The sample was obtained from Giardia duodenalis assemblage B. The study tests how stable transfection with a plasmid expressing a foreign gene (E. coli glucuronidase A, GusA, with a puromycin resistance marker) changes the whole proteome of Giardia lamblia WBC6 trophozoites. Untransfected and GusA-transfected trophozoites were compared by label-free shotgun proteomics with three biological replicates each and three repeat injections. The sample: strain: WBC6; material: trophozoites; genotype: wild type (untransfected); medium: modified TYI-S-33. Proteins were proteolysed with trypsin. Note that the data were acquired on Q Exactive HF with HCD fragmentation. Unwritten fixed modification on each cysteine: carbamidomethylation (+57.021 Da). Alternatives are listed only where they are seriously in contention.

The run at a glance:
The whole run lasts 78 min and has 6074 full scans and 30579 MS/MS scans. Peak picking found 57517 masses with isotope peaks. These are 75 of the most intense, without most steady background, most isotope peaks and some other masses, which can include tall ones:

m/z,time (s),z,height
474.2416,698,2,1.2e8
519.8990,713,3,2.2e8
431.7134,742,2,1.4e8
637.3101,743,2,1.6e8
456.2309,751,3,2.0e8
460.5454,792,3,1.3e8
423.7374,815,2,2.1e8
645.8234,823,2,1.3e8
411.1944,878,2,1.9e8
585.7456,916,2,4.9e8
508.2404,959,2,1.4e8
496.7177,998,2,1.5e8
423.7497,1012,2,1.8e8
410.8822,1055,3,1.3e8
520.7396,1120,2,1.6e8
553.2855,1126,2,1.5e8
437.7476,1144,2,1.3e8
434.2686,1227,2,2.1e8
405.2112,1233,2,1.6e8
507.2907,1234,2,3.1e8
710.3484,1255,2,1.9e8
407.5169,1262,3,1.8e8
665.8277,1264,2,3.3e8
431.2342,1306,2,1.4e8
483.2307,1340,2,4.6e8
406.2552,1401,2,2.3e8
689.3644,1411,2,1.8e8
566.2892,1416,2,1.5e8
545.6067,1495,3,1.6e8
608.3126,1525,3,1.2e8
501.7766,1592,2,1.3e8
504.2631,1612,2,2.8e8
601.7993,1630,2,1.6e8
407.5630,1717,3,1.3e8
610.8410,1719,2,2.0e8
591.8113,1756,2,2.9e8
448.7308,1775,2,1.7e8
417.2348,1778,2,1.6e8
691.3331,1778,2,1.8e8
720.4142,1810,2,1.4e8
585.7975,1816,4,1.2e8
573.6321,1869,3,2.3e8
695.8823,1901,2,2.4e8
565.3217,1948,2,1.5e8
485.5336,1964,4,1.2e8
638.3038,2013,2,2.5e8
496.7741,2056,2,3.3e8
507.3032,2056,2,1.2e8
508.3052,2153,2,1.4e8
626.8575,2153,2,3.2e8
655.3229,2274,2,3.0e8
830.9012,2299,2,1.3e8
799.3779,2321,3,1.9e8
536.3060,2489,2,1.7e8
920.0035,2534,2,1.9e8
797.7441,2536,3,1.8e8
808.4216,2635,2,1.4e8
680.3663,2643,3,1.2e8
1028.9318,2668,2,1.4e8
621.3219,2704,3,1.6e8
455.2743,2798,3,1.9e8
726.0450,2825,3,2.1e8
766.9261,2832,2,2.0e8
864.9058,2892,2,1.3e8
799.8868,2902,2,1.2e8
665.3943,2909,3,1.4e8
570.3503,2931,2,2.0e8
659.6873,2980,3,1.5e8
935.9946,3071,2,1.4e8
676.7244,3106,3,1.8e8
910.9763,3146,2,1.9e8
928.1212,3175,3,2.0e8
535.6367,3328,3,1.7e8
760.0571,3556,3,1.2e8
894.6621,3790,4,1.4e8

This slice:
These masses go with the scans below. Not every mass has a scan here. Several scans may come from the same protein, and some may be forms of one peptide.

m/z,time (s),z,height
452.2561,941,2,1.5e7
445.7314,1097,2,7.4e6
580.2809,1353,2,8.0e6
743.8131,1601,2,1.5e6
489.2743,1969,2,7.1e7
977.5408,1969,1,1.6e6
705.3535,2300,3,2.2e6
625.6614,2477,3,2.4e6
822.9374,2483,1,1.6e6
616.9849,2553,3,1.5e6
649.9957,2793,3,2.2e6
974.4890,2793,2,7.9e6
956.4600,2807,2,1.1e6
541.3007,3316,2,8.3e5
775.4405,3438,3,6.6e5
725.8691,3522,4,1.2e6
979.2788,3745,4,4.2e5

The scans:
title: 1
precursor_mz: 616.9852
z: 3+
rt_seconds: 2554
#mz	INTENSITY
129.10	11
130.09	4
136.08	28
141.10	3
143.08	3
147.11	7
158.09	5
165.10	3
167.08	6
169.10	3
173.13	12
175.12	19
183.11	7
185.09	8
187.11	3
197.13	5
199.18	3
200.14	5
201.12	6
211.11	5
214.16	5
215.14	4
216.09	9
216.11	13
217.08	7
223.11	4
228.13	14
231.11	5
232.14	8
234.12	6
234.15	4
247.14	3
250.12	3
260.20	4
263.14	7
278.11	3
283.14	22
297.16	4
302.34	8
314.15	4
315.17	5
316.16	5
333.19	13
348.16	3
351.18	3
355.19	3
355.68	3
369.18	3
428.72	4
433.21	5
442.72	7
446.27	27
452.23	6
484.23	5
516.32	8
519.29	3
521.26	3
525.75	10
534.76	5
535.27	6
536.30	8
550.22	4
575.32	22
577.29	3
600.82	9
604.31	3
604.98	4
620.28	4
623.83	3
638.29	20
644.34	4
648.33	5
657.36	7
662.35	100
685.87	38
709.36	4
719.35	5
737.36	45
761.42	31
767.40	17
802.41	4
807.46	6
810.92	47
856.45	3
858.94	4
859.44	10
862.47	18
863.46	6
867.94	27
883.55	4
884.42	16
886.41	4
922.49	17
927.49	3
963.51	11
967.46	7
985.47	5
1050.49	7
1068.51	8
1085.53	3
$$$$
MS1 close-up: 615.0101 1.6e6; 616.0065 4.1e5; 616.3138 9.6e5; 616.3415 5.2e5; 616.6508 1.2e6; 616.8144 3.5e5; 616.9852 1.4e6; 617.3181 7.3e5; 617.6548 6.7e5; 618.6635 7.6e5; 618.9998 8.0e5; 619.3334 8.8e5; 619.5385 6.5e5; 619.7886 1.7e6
Best candidate: AAAHTADVFTTVSEITGR at M+2
Conf.: 0.99
Not ruled out: none in contention
Protein: Glycogen [starch] synthase (QR46_2663, A0A132NTC2)
Ion assignments: b2 143.08, y1-NH3 158.09, internal VS-H2O 169.10, internal TV-CO 173.13, y1 175.12, internal TV-H2O 183.11, internal VS 187.11, internal IT-H2O 197.13, internal TV 201.12, internal IT 215.14, internal SE 217.08, y2 232.14, internal VF 247.14, y3-NH3 316.16, y3 333.19, b4 351.18, b8^2 369.18, internal ADVF 433.21, b9^2 442.72, y4 446.27, b5 452.23, b10-H2O^2 484.23, b11-H2O^2 534.76, b11-H2O^2 M+1 535.27, y5 575.32, b7-H2O 620.28, b7 638.29, y6-H2O 644.34, y6 662.35, a8 709.36, b8-H2O 719.35, b8 737.36, y7 761.42, y8 862.47, b9 884.42, y9 963.51, b10-H2O 967.46, b10 985.47, b11-H2O 1068.51

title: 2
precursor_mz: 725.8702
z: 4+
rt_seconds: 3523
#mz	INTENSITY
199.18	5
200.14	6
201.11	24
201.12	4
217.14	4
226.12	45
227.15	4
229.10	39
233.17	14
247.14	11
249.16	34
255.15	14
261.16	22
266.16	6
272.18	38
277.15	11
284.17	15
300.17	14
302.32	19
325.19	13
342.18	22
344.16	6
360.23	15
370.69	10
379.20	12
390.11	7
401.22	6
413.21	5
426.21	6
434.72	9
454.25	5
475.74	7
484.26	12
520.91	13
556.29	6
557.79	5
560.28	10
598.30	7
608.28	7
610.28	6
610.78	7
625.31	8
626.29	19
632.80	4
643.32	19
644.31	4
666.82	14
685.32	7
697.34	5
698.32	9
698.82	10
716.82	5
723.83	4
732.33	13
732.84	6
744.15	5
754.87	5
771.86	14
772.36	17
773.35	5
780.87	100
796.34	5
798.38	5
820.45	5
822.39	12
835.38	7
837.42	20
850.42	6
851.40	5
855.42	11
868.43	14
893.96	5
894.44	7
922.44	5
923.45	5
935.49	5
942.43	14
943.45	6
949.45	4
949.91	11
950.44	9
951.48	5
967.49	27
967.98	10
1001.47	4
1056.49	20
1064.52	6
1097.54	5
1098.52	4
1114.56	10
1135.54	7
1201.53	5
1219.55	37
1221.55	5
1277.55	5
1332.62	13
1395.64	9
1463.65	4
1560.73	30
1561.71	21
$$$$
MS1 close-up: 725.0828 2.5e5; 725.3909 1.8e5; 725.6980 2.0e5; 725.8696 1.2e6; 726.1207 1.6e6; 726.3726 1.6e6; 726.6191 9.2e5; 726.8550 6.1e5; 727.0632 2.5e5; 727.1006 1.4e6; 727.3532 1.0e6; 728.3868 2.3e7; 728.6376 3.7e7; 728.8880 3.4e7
Best candidate: WLTAGNPQVFLLPMIYNSGTHFEHK
Conf.: 0.99
Not ruled out: none in contention
Protein: Glycogen [starch] synthase (QR46_2663, A0A132NTC2)
Ion assignments: internal PM-CO 201.11, internal PQ 226.12, internal PM 229.10, internal FL-CO 233.17, internal VF 247.14, internal IY-CO 249.16, internal FL 261.16, y2-H2O 266.16, a2 272.18, internal IY 277.15, y2 284.17, b2 300.17, internal PQV 325.19, internal LPM 342.18, internal TAGN 344.16, internal VFL 360.23, b3 401.22, y3 413.21, b4-H2O 454.25, y13^3 520.91, y4 560.28, y10^2 610.28, y10^2 M+1 610.78, b6-H2O 625.31, b6-NH3 626.29, b6 643.32, y11^2 666.82, y5 697.34, y12-NH3^2 723.83, y12^2 732.33, y13-H2O^2 771.86, y13-NH3^2 772.36, y13^2 780.87, y6 798.38, y14^2 837.42, b8-H2O 850.42, b8-NH3 851.40, y7 855.42, b8 868.43, y15^2 893.96, y8 942.43, b9 967.49, y9 1056.49, b10-NH3 1097.54, b10 1114.56, y10-H2O 1201.53, y10 1219.55, y11 1332.62, y12 1463.65, y13 1560.73

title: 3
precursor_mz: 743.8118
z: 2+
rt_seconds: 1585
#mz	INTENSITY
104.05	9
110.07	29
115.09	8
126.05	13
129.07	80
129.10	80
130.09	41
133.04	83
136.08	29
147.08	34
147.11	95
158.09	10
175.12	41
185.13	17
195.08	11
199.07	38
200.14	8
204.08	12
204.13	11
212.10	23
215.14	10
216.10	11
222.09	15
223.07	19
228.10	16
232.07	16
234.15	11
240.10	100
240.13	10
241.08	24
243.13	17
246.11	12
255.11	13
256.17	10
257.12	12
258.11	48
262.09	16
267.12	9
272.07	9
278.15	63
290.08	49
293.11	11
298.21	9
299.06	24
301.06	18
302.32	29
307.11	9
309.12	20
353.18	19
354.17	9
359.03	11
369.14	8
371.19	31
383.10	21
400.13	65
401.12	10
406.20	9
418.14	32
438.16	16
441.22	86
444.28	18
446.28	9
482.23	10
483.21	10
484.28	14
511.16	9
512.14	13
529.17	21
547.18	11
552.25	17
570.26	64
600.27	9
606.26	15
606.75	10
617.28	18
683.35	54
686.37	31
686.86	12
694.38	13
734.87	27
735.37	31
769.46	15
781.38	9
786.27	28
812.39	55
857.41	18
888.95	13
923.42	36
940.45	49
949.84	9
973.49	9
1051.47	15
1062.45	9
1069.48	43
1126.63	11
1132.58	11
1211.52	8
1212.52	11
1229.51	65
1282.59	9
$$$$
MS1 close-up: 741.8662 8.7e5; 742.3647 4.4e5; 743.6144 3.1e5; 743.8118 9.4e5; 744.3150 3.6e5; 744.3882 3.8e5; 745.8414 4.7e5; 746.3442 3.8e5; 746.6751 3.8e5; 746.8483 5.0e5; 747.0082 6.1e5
Best candidate: EQCEQELEYMK
Conf.: 0.99
Not ruled out: none in contention
Protein: Uncharacterized protein (QR46_1685, A0A132NW43)
Ion assignments: imm. M 104.05, y1-H2O 129.10, y1-NH3 130.09, imm. C(cam) 133.04, imm. Y 136.08, y1 147.11, internal EL-CO 215.14, b2-H2O 240.10, b2-NH3 241.08, internal EL 243.13, b2 258.11, internal CE-CO 262.09, internal CE-H2O 272.07, y2 278.15, internal CE 290.08, internal EY 293.11, internal QEL-H2O 353.18, internal QEL 371.19, b3-H2O 400.13, b3-NH3 401.12, b3 418.14, y3 441.22, b4-H2O 529.17, b4 547.18, y4-H2O 552.25, y4 570.26, y9-H2O^2 606.26, y9-NH3^2 606.75, y5 683.35, b6-H2O 786.27, y6 812.39, y7-NH3 923.42, y7 940.45, y8 1069.48, y9-H2O 1211.52, y9-H2O M+1 1212.52, y9 1229.51

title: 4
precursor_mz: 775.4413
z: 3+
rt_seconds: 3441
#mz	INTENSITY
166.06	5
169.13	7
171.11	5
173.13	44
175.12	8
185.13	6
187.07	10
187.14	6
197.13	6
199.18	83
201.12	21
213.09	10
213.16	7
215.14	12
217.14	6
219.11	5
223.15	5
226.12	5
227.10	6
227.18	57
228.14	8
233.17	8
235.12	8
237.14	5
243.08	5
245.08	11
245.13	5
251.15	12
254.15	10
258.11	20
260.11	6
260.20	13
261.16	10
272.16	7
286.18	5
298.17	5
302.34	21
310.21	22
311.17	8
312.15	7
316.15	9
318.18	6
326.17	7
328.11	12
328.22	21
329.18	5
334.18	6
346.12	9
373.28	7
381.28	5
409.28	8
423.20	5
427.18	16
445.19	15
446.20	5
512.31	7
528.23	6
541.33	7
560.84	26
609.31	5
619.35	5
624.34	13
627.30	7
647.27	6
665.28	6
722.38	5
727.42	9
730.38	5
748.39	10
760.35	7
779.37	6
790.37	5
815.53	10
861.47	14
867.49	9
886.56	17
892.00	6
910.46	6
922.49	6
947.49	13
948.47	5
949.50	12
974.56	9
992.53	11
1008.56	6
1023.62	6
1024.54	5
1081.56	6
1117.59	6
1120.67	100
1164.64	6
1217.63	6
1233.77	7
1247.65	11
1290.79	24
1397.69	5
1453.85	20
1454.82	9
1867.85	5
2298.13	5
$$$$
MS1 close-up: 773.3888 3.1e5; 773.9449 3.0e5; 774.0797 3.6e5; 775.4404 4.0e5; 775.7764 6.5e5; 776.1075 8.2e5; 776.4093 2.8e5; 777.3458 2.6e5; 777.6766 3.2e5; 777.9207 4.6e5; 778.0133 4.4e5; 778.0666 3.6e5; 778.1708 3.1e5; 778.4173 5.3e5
Best candidate: LLTVDETVYGIPHASLLEIIK
Conf.: 0.99
Not ruled out: none in contention
Ion assignments: internal GI 171.11, internal TV-CO 173.13, y3^2 187.14, internal LT-H2O 197.13, a2 199.18, internal TV 201.12, internal LT 215.14, b2 227.18, internal PH 235.12, internal DE 245.08, internal ASL-H2O 254.15, y2 260.20, internal ASL 272.16, b3-H2O 310.21, internal TVD 316.15, internal DET-H2O 328.11, b3 328.22, internal YGI 334.18, internal DET 346.12, y3 373.28, b4-H2O 409.28, internal TVDE 445.19, y9^2 512.31, y10^2 560.84, internal PHASLL 619.35, y13^2 727.42, y7 815.53, y8 886.56, y16^2 892.00, y9 1023.62, y10 1120.67, y11 1233.77, y12 1290.79, y13 1453.85

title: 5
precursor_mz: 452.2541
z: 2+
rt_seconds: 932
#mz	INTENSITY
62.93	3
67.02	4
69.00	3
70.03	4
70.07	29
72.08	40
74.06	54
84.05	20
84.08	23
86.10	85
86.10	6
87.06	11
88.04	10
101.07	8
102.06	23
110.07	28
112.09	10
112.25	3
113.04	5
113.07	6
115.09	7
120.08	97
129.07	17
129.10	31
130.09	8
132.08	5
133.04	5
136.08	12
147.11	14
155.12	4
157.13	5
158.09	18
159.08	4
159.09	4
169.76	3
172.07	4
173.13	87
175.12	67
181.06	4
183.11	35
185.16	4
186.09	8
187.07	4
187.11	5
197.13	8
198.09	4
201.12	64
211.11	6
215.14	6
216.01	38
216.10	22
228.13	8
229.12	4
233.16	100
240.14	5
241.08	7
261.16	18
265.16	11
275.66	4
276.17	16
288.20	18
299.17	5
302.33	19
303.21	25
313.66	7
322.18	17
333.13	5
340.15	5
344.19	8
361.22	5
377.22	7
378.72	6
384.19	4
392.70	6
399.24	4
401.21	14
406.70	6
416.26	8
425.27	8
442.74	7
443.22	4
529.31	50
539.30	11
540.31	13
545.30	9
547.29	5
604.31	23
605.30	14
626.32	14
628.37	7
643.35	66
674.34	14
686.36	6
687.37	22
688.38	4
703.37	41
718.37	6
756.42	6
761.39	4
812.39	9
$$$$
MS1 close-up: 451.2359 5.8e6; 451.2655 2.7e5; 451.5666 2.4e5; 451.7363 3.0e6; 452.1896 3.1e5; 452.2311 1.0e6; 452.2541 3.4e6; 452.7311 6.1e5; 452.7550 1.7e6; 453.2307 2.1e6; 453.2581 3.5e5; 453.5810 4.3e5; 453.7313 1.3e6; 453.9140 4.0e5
Best candidate: FINPEKR
Conf.: 0.95
Not ruled out: none in contention
Protein: Uncharacterized protein (QR46_1248, A0A132NXF3)
Ion assignments: imm. P 70.07, imm. E-H2O 84.05, imm. K-NH3 84.08, imm. L/I 86.10, imm. N 87.06, imm. E 102.06, imm. R-NH3 112.09, imm. F 120.08, y1-NH3 158.09, y1 175.12, a2 233.16, b2 261.16, y4^2 265.16, y2 303.21, y5-NH3^2 313.66, y5^2 322.18, y6^2 378.72, y4 529.31, y5-NH3 626.32, y5 643.35, y6 756.42

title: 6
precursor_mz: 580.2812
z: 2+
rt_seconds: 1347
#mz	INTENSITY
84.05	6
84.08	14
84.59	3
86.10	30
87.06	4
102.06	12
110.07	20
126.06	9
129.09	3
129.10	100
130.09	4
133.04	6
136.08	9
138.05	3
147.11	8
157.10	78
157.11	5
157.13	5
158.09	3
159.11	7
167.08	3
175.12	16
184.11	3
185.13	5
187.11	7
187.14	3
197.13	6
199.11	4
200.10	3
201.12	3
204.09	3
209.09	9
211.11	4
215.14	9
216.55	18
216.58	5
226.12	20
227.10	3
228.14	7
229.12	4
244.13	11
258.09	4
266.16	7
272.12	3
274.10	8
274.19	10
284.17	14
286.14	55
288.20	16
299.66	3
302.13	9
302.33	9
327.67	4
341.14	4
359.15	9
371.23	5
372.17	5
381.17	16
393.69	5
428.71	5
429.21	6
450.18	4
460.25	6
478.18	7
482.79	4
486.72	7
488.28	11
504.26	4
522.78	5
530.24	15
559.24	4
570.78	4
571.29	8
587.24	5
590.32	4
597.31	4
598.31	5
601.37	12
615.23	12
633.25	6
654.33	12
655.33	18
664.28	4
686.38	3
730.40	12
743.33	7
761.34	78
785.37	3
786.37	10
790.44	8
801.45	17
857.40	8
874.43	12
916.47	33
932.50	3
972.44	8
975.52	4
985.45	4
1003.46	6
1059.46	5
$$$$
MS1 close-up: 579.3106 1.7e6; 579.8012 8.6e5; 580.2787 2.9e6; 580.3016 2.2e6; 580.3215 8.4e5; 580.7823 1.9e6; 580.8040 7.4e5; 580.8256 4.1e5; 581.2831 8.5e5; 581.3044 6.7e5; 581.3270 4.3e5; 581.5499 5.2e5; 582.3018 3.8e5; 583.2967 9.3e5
Best candidate: GVEIPCGYHK
Conf.: 0.99
Not ruled out: none in contention
Protein: a variant or close relative of Uncharacterized protein (QR46_1248, A0A132NXF3)
Ion assignments: imm. E-H2O 84.05, imm. K-NH3 84.08, imm. L/I 86.10, imm. E 102.06, imm. H 110.07, a2 129.10, y1-NH3 130.09, imm. C(cam) 133.04, imm. Y 136.08, y1 147.11, b2 157.10, internal VE-CO 201.12, internal VE-H2O 211.11, internal VE 229.12, internal PC 258.09, y2-H2O 266.16, y2 284.17, b3 286.14, y6^2 381.17, internal PCGY 478.18, y4 504.26, internal PCGYH 615.23, y5 664.28, y6 761.34, y7-NH3 857.40, y7 874.43, y8-H2O 985.45

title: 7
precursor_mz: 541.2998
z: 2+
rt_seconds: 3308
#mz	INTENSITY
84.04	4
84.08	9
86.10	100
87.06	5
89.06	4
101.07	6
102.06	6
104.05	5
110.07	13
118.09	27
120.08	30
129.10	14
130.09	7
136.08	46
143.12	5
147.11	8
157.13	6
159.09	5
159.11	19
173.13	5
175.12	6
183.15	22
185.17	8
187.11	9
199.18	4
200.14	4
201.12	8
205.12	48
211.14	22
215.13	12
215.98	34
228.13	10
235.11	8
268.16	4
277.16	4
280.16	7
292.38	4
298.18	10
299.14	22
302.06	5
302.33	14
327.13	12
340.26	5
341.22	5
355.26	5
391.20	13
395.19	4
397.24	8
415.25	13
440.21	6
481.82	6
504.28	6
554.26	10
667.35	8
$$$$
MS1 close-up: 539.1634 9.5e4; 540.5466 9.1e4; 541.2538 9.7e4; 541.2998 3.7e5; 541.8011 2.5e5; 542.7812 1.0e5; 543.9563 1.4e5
Best candidate: YYLNLPLSV
Conf.: 0.75
Not ruled out: YYLNIPLSV (0.25)
The sequence fits with Ile and with Leu.
Protein: Uncharacterized protein (QR46_1685, A0A132NW43)
Ion assignments (top candidate): imm. L/I 86.10, imm. N 87.06, y1 118.09, imm. Y 136.08, internal LS-CO 173.13, internal LP-CO 183.15, y2-H2O 187.11, internal LN-CO 200.14, internal LS 201.12, y2 205.12, internal LP 211.14, internal LN 228.13, internal YL 277.16, internal PLS-H2O 280.16, internal PLS 298.18, a2 299.14, b2 327.13, internal LNL 341.22, internal YLN 391.20, y4-H2O 397.24, y4 415.25, b3 440.21, internal YLNL 504.28, b4 554.26, b5 667.35

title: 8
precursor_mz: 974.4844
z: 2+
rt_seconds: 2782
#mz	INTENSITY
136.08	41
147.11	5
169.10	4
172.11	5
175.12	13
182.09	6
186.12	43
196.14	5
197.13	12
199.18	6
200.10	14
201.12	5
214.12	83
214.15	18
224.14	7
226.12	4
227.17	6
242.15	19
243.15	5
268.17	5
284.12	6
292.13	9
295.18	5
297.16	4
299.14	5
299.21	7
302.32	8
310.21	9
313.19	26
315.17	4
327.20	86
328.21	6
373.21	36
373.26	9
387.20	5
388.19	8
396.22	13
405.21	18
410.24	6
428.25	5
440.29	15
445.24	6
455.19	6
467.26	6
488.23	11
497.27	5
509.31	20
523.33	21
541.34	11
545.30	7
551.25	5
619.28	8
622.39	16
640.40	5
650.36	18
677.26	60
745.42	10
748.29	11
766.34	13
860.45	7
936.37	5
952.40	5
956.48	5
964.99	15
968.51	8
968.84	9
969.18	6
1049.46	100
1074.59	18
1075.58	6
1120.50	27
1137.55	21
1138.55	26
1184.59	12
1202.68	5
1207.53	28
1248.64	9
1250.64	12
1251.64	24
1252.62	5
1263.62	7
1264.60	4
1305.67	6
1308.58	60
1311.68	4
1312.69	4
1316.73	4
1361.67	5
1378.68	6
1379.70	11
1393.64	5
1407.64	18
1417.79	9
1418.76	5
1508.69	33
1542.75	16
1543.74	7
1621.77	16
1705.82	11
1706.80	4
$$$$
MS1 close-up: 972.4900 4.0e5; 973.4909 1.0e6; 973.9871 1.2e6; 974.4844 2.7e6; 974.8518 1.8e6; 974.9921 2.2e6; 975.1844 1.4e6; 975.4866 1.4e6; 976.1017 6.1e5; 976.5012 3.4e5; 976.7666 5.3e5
Best candidate: NVIITVTSAPGEFMDPEK
Conf.: 0.75
Not ruled out: NVILTVTSAPGEFMDPEK (0.10)
The sequence fits with Ile and with Leu.
Protein: Uncharacterized protein (QR46_1248, A0A132NXF3)
Ion assignments (top candidate): y1 147.11, internal AP 169.10, a2 186.12, internal II-CO 199.18, internal TV 201.12, b2 214.12, internal APG 226.12, internal II 227.17, internal PGE 284.12, a3 299.21, b3 327.20, y3 373.21, b4 440.29, y4 488.23, b5-H2O 523.33, b5 541.34, y5 619.28, b6-H2O 622.39, b6 640.40, internal PGEFMD 677.26, y6 766.34, y8 952.40, y9 1049.46, y10 1120.50, y11 1207.53, y12 1308.58, b13-NH3 1312.69, y13 1407.64, y14 1508.69, y15 1621.77

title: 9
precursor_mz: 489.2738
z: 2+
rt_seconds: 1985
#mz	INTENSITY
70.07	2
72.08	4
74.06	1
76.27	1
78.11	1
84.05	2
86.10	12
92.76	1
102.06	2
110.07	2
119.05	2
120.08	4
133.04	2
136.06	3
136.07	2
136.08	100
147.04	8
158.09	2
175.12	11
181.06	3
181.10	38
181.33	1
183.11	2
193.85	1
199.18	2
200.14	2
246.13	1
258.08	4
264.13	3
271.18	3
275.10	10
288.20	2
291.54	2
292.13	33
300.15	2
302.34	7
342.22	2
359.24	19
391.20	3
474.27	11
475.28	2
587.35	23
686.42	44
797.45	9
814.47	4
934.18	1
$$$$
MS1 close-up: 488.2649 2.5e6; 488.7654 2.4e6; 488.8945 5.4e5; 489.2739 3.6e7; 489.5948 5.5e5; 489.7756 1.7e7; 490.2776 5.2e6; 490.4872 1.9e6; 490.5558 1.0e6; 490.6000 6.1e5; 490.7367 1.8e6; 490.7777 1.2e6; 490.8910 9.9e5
Best candidate: YQVLDAIR
Conf.: 0.99
Not ruled out: none in contention
Protein: Uncharacterized protein (QR46_1248, A0A132NXF3)
Ion assignments: imm. V 72.08, imm. Q-NH3 84.05, imm. L/I 86.10, imm. Y 136.08, y1-NH3 158.09, y1 175.12, a2 264.13, y2-NH3 271.18, b2-NH3 275.10, y2 288.20, b2 292.13, y3-NH3 342.22, y3 359.24, b3 391.20, y4 474.27, y5 587.35, y6 686.42, y7-NH3 797.45, y7 814.47

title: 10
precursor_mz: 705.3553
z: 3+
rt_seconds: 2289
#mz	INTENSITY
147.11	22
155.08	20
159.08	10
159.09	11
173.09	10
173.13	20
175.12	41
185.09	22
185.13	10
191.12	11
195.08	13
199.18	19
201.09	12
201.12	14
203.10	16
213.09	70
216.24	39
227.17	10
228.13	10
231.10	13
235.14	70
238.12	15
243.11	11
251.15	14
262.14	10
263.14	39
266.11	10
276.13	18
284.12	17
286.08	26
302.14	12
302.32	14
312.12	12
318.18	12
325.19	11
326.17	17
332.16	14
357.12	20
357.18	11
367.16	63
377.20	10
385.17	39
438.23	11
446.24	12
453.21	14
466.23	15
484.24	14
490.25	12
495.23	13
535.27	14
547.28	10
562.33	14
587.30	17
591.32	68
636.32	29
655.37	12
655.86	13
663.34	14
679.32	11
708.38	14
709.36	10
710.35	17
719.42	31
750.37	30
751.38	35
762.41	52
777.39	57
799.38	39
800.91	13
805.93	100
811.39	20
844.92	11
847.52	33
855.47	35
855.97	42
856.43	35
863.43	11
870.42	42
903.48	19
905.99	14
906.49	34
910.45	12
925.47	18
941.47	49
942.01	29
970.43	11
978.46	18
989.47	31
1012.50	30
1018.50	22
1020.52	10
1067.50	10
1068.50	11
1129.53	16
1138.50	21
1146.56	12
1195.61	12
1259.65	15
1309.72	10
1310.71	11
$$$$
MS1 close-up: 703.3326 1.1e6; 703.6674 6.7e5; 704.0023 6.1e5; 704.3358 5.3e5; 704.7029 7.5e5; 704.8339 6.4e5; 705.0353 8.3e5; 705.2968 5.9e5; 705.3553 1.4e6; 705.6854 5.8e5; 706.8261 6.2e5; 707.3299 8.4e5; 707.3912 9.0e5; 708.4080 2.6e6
Best candidate: LHSDPLNPDLAAAYTSATEK
Conf.: 0.90
Not ruled out: none in contention
Ion assignments: y1 147.11, b2 251.15, y3 377.20, b4 453.21, b9^2 495.23, y5 535.27, b11^2 587.30, y6 636.32, b6 663.34, b7 777.39, y7 799.38, b8-H2O 856.43, y8 870.42, y9 941.47, b9 989.47, y10 1012.50

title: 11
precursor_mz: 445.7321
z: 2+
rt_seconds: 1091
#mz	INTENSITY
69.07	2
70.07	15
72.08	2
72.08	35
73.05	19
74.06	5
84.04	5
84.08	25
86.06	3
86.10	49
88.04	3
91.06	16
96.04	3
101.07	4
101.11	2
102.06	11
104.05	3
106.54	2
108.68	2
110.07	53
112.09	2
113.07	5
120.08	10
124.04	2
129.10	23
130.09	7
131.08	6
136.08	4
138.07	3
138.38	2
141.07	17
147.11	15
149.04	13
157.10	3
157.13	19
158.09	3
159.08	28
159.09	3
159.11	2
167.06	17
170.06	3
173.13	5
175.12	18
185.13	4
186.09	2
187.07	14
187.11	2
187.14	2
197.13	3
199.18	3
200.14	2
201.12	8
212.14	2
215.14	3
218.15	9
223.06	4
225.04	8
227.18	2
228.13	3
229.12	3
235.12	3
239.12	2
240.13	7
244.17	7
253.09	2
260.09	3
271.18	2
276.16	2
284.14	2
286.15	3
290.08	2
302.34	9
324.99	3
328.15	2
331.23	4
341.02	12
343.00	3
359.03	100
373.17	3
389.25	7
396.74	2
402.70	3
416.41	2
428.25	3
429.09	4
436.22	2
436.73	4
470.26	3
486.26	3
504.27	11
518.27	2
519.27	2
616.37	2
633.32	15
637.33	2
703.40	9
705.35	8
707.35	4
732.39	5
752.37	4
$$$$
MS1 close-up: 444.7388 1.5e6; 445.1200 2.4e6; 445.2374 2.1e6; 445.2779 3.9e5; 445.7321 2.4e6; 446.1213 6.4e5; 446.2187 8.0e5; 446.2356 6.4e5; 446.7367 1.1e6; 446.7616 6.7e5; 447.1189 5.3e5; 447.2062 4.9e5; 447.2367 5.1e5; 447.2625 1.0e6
Best candidate: GTVEDTLR
Conf.: 0.99
Not ruled out: none in contention
Ion assignments: imm. V 72.08, imm. T 74.06, imm. E-H2O 84.04, imm. L/I 86.10, imm. D 88.04, imm. E 102.06, imm. R-NH3 112.09, a2 131.08, b2-H2O 141.07, y1-NH3 158.09, b2 159.08, y1 175.12, b3-H2O 240.13, y2-NH3 271.18, y3 389.25, precursor-H2O^2 436.73, y4-H2O 486.26, y4 504.27, y5 633.32, y6 732.39

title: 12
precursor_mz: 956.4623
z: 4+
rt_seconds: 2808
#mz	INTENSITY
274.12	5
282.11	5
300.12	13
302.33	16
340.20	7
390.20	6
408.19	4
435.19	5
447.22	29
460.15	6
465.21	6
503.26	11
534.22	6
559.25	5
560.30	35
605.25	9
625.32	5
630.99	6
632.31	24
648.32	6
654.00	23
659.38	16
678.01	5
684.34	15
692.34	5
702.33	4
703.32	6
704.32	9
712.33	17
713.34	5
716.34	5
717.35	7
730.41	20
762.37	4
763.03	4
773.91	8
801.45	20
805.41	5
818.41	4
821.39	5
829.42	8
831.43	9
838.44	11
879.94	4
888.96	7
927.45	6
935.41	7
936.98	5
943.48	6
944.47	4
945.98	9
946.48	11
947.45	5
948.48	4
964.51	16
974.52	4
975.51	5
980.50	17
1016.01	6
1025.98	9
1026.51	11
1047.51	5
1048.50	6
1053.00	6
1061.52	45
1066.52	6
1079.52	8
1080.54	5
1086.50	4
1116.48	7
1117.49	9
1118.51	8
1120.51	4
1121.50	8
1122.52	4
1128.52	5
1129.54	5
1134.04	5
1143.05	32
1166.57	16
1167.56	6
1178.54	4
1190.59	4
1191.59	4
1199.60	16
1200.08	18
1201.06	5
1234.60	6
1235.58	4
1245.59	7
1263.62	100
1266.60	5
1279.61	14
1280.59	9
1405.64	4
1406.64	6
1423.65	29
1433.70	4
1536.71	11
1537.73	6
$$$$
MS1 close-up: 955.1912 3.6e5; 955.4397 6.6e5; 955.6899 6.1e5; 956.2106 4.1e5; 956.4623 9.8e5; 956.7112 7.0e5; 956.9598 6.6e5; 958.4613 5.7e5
Best candidate: YPNKPGKYPSTSLLETNCAYLCPSDYAAVLGNEK at M+2
Conf.: 0.99
Not ruled out: none in contention
Ion assignments: internal LC 274.12, internal PSD-H2O 282.11, internal PSD 300.12, internal PNK 340.20, y3 390.20, y4 447.22, internal CPSD 460.15, b4 503.26, internal PSDYA 534.22, y5 560.30, internal PSDYAA 605.25, b17^3 630.99, y12^2 632.31, y6 659.38, b18^3 684.34, y13-H2O^2 703.32, y13^2 712.33, y7 730.41, b20^3 762.37, b14^2 773.91, y8 801.45, b15-H2O^2 829.42, b15^2 838.44, b16-H2O^2 879.94, b16^2 888.96, b17-H2O^2 936.98, b17^2 945.98, b17^2 M+1 946.48, b8 948.48, y9 964.51, b18^2 1025.98, b19-NH3^2 1053.00, b19^2 1061.52, y10 1079.52, b20-H2O^2 1134.04, b20^2 1143.05, y11 1166.57, b21-H2O^2 1190.59, b21^2 1199.60, y12 1263.62, b22^2 1279.61, y13-H2O 1405.64, y13-NH3 1406.64, y13 1423.65, y14 1536.71

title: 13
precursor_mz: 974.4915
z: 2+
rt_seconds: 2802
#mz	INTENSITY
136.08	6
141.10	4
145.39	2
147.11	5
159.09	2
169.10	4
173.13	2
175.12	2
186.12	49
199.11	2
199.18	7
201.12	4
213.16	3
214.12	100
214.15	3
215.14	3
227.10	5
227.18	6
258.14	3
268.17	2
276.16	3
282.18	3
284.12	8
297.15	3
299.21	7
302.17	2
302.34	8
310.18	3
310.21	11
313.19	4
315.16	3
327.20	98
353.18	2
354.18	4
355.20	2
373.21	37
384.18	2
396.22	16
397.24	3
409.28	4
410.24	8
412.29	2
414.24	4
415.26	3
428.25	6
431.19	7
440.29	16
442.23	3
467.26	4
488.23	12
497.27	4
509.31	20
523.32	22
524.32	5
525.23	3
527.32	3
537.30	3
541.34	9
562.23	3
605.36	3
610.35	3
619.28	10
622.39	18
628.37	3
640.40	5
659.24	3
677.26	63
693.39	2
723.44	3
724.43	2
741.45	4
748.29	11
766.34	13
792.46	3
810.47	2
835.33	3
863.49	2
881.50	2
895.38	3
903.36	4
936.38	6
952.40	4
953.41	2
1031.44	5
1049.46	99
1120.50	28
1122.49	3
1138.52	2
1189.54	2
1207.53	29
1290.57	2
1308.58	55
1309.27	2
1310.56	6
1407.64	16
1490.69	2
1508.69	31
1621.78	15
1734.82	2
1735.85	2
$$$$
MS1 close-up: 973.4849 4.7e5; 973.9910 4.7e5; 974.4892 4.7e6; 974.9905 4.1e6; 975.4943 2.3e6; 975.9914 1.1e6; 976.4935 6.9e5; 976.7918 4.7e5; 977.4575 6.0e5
Best candidate: NVIITVTSAPGEFMDPEK
Conf.: 0.85
Not ruled out: NVILTVTSAPGEFMDPEK (0.15)
The sequence fits with Ile and with Leu.
Protein: Uncharacterized protein (QR46_1248, A0A132NXF3)
Ion assignments (top candidate): internal AP-CO 141.10, y1 147.11, internal AP 169.10, internal TV-CO 173.13, a2 186.12, internal PE-CO 199.11, internal II-CO 199.18, internal TV 201.12, internal VI 213.16, b2 214.12, internal IT 215.14, internal PE 227.10, internal II 227.18, y2-H2O 258.14, y2 276.16, internal PGE 284.12, a3 299.21, internal TVT 302.17, b3-NH3 310.18, b3 327.20, y3-H2O 355.20, y3 373.21, a4 412.29, internal ITVT 415.26, internal PGEF 431.19, b4 440.29, y4 488.23, b5-H2O 523.32, y9^2 525.23, b5 541.34, internal PGEFM 562.23, y5 619.28, b6-H2O 622.39, b6 640.40, internal PGEFMD 677.26, b7-H2O 723.44, b7-NH3 724.43, b7 741.45, y6 766.34, b8-H2O 810.47, b9-H2O 881.50, y7 895.38, y8 952.40, y9-H2O 1031.44, y9 1049.46, y10 1120.50, y11 1207.53, y12-H2O 1290.57, y12 1308.58, y13 1407.64, y14-H2O 1490.69, y14 1508.69, y15 1621.78

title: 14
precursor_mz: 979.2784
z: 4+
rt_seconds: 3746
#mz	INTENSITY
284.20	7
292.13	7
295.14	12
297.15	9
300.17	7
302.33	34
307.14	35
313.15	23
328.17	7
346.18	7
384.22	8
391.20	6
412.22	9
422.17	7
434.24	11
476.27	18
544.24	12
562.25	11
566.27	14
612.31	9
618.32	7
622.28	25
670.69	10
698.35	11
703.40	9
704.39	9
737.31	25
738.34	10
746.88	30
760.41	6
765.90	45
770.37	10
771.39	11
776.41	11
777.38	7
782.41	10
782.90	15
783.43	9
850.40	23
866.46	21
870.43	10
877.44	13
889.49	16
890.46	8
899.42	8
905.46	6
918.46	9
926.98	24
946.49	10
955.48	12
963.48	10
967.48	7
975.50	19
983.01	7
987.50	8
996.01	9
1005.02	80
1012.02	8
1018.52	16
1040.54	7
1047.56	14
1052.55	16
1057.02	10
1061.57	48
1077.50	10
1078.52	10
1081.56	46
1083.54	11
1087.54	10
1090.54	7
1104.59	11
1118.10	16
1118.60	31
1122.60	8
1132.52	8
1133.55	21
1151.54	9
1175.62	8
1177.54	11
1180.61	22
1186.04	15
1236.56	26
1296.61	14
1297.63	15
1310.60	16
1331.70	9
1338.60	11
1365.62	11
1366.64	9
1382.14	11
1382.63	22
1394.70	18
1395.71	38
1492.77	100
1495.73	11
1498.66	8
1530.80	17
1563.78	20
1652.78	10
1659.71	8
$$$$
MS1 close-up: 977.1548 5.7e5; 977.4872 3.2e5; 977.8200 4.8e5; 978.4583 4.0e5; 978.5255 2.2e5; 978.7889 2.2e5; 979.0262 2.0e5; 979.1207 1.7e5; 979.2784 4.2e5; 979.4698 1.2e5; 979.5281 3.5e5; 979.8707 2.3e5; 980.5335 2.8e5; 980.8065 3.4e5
Best candidate: FFRDPLLEDYKDITVVGIIIAPSQVSQYQVDTLK at M+3
Conf.: 0.99
Not ruled out: none in contention
Protein: Glycogen [starch] synthase (QR46_2663, A0A132NTC2)
Ion assignments: internal QY 292.13, b2 295.14, internal PSQ 313.15, internal YQV 391.20, internal PSQV 412.22, y4 476.27, b4 566.27, b15^3 618.32, y12^2 698.35, y6 703.40, y13^2 746.88, b12^2 770.37, b6 776.41, y14^2 782.41, b20^3 783.43, y7 866.46, b14^2 877.44, b7 889.49, b15-NH3^2 918.46, b15^2 926.98, b17-H2O^2 996.01, b17^2 1005.02, b8 1018.52, b18-H2O^2 1052.55, b18^2 1061.57, y9 1081.56, b19^2 1118.10, b19^2 M+1 1118.60, b9 1133.55, y10 1180.61, b10 1296.61, y12 1395.71, y13 1492.77, y14 1563.78

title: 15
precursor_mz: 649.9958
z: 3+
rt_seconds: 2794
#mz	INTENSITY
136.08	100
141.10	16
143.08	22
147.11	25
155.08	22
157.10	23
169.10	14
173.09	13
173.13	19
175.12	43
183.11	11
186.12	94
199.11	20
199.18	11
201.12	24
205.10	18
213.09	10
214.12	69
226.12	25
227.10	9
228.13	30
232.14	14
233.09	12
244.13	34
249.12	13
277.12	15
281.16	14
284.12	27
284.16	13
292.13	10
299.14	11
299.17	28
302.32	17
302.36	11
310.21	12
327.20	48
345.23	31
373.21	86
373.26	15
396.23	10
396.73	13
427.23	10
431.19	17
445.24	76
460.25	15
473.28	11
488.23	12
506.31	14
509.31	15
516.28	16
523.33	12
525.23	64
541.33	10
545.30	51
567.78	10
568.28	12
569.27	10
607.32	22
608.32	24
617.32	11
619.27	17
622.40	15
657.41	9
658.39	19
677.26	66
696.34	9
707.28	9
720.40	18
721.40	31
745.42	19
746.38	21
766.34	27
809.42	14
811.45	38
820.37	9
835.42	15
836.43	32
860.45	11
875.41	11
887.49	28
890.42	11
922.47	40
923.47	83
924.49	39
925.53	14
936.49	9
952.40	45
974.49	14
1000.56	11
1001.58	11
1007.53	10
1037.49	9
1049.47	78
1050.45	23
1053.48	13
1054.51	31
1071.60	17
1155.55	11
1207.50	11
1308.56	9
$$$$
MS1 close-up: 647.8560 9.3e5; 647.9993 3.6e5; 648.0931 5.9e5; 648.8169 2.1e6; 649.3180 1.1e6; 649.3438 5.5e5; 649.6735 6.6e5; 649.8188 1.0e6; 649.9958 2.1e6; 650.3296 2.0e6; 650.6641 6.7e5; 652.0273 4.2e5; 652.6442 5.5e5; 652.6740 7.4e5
The same neutral mass as scan 13, in a different charge state and at about the same time. The peaks in common include scan 13's y3, y4, y5, y6, y8, y9, y9^2 and y12.
Best candidate: NVIITVTSAPGEFMDPEK
Conf.: 0.85
Not ruled out: NVILTVTSAPGEFMDPEK (0.15)
The sequence fits with Ile and with Leu.
Protein: Uncharacterized protein (QR46_1248, A0A132NXF3)
Ion assignments (top candidate): y1 147.11, a2 186.12, b2 214.12, internal APG 226.12, internal PGE 284.12, b3 327.20, y3 373.21, internal PGEF 431.19, y4 488.23, b5-H2O 523.33, y9^2 525.23, b5 541.33, y5 619.27, b6-H2O 622.40, internal PGEFMD 677.26, y6 766.34, b8-NH3 811.45, y8 952.40, precursor^2 974.49, y9 1049.47, y12 1308.56
Likely interfering peptide: AATMSDLFDLGR, 2+, precursor 648.82. Ions: b2 143.08, y1 175.12, y2 232.14, b3 244.13, y3 345.23, y4 460.25, y5 607.32, y6 720.40

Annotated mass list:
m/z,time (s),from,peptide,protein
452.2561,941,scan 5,FINPEKR,Uncharacterized protein (A0A132NXF3)
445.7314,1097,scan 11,GTVEDTLR,-
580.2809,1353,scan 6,GVEIPCGYHK,a variant or close relative of Uncharacterized protein (A0A132NXF3)
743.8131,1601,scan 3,EQCEQELEYMK,Uncharacterized protein (A0A132NW43)
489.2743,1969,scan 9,YQVLDAIR,Uncharacterized protein (A0A132NXF3)
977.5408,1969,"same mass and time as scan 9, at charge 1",YQVLDAIR,Uncharacterized protein (A0A132NXF3)
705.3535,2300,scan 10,LHSDPLNPDLAAAYTSATEK,-
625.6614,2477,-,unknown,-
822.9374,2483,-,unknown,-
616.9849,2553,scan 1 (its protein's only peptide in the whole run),AAAHTADVFTTVSEITGR at M+2,Glycogen [starch] synthase (A0A132NTC2) (rests on one peptide)
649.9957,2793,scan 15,NVIITVTSAPGEFMDPEK,Uncharacterized protein (A0A132NXF3)
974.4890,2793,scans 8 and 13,NVIITVTSAPGEFMDPEK,Uncharacterized protein (A0A132NXF3)
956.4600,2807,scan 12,YPNKPGKYPSTSLLETNCAYLCPSDYAAVLGNEK at M+2,-
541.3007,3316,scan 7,YYLNLPLSV (I or L uncertain),Uncharacterized protein (A0A132NW43)
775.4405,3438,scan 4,LLTVDETVYGIPHASLLEIIK,-
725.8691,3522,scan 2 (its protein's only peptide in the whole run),WLTAGNPQVFLLPMIYNSGTHFEHK,Glycogen [starch] synthase (A0A132NTC2) (rests on one peptide)
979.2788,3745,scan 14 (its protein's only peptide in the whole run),FFRDPLLEDYKDITVVGIIIAPSQVSQYQVDTLK at M+3,Glycogen [starch] synthase (A0A132NTC2) (rests on one peptide)

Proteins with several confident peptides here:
- Scans 1, 2 and 14: 3 peptides of Glycogen [starch] synthase (QR46_2663, A0A132NTC2). These scans cover residues 104-128, 273-290 and 378-411 of its 754 residues.
- Scans 3 and 7: 2 peptides of Uncharacterized protein (QR46_1685, A0A132NW43). These scans cover residues 204-214 and 231-239 of its 239 residues.
- Scans 5, 6, 8, 9, 13 and 15: 4 peptides of Uncharacterized protein (QR46_1248, A0A132NXF3) or of its close relatives.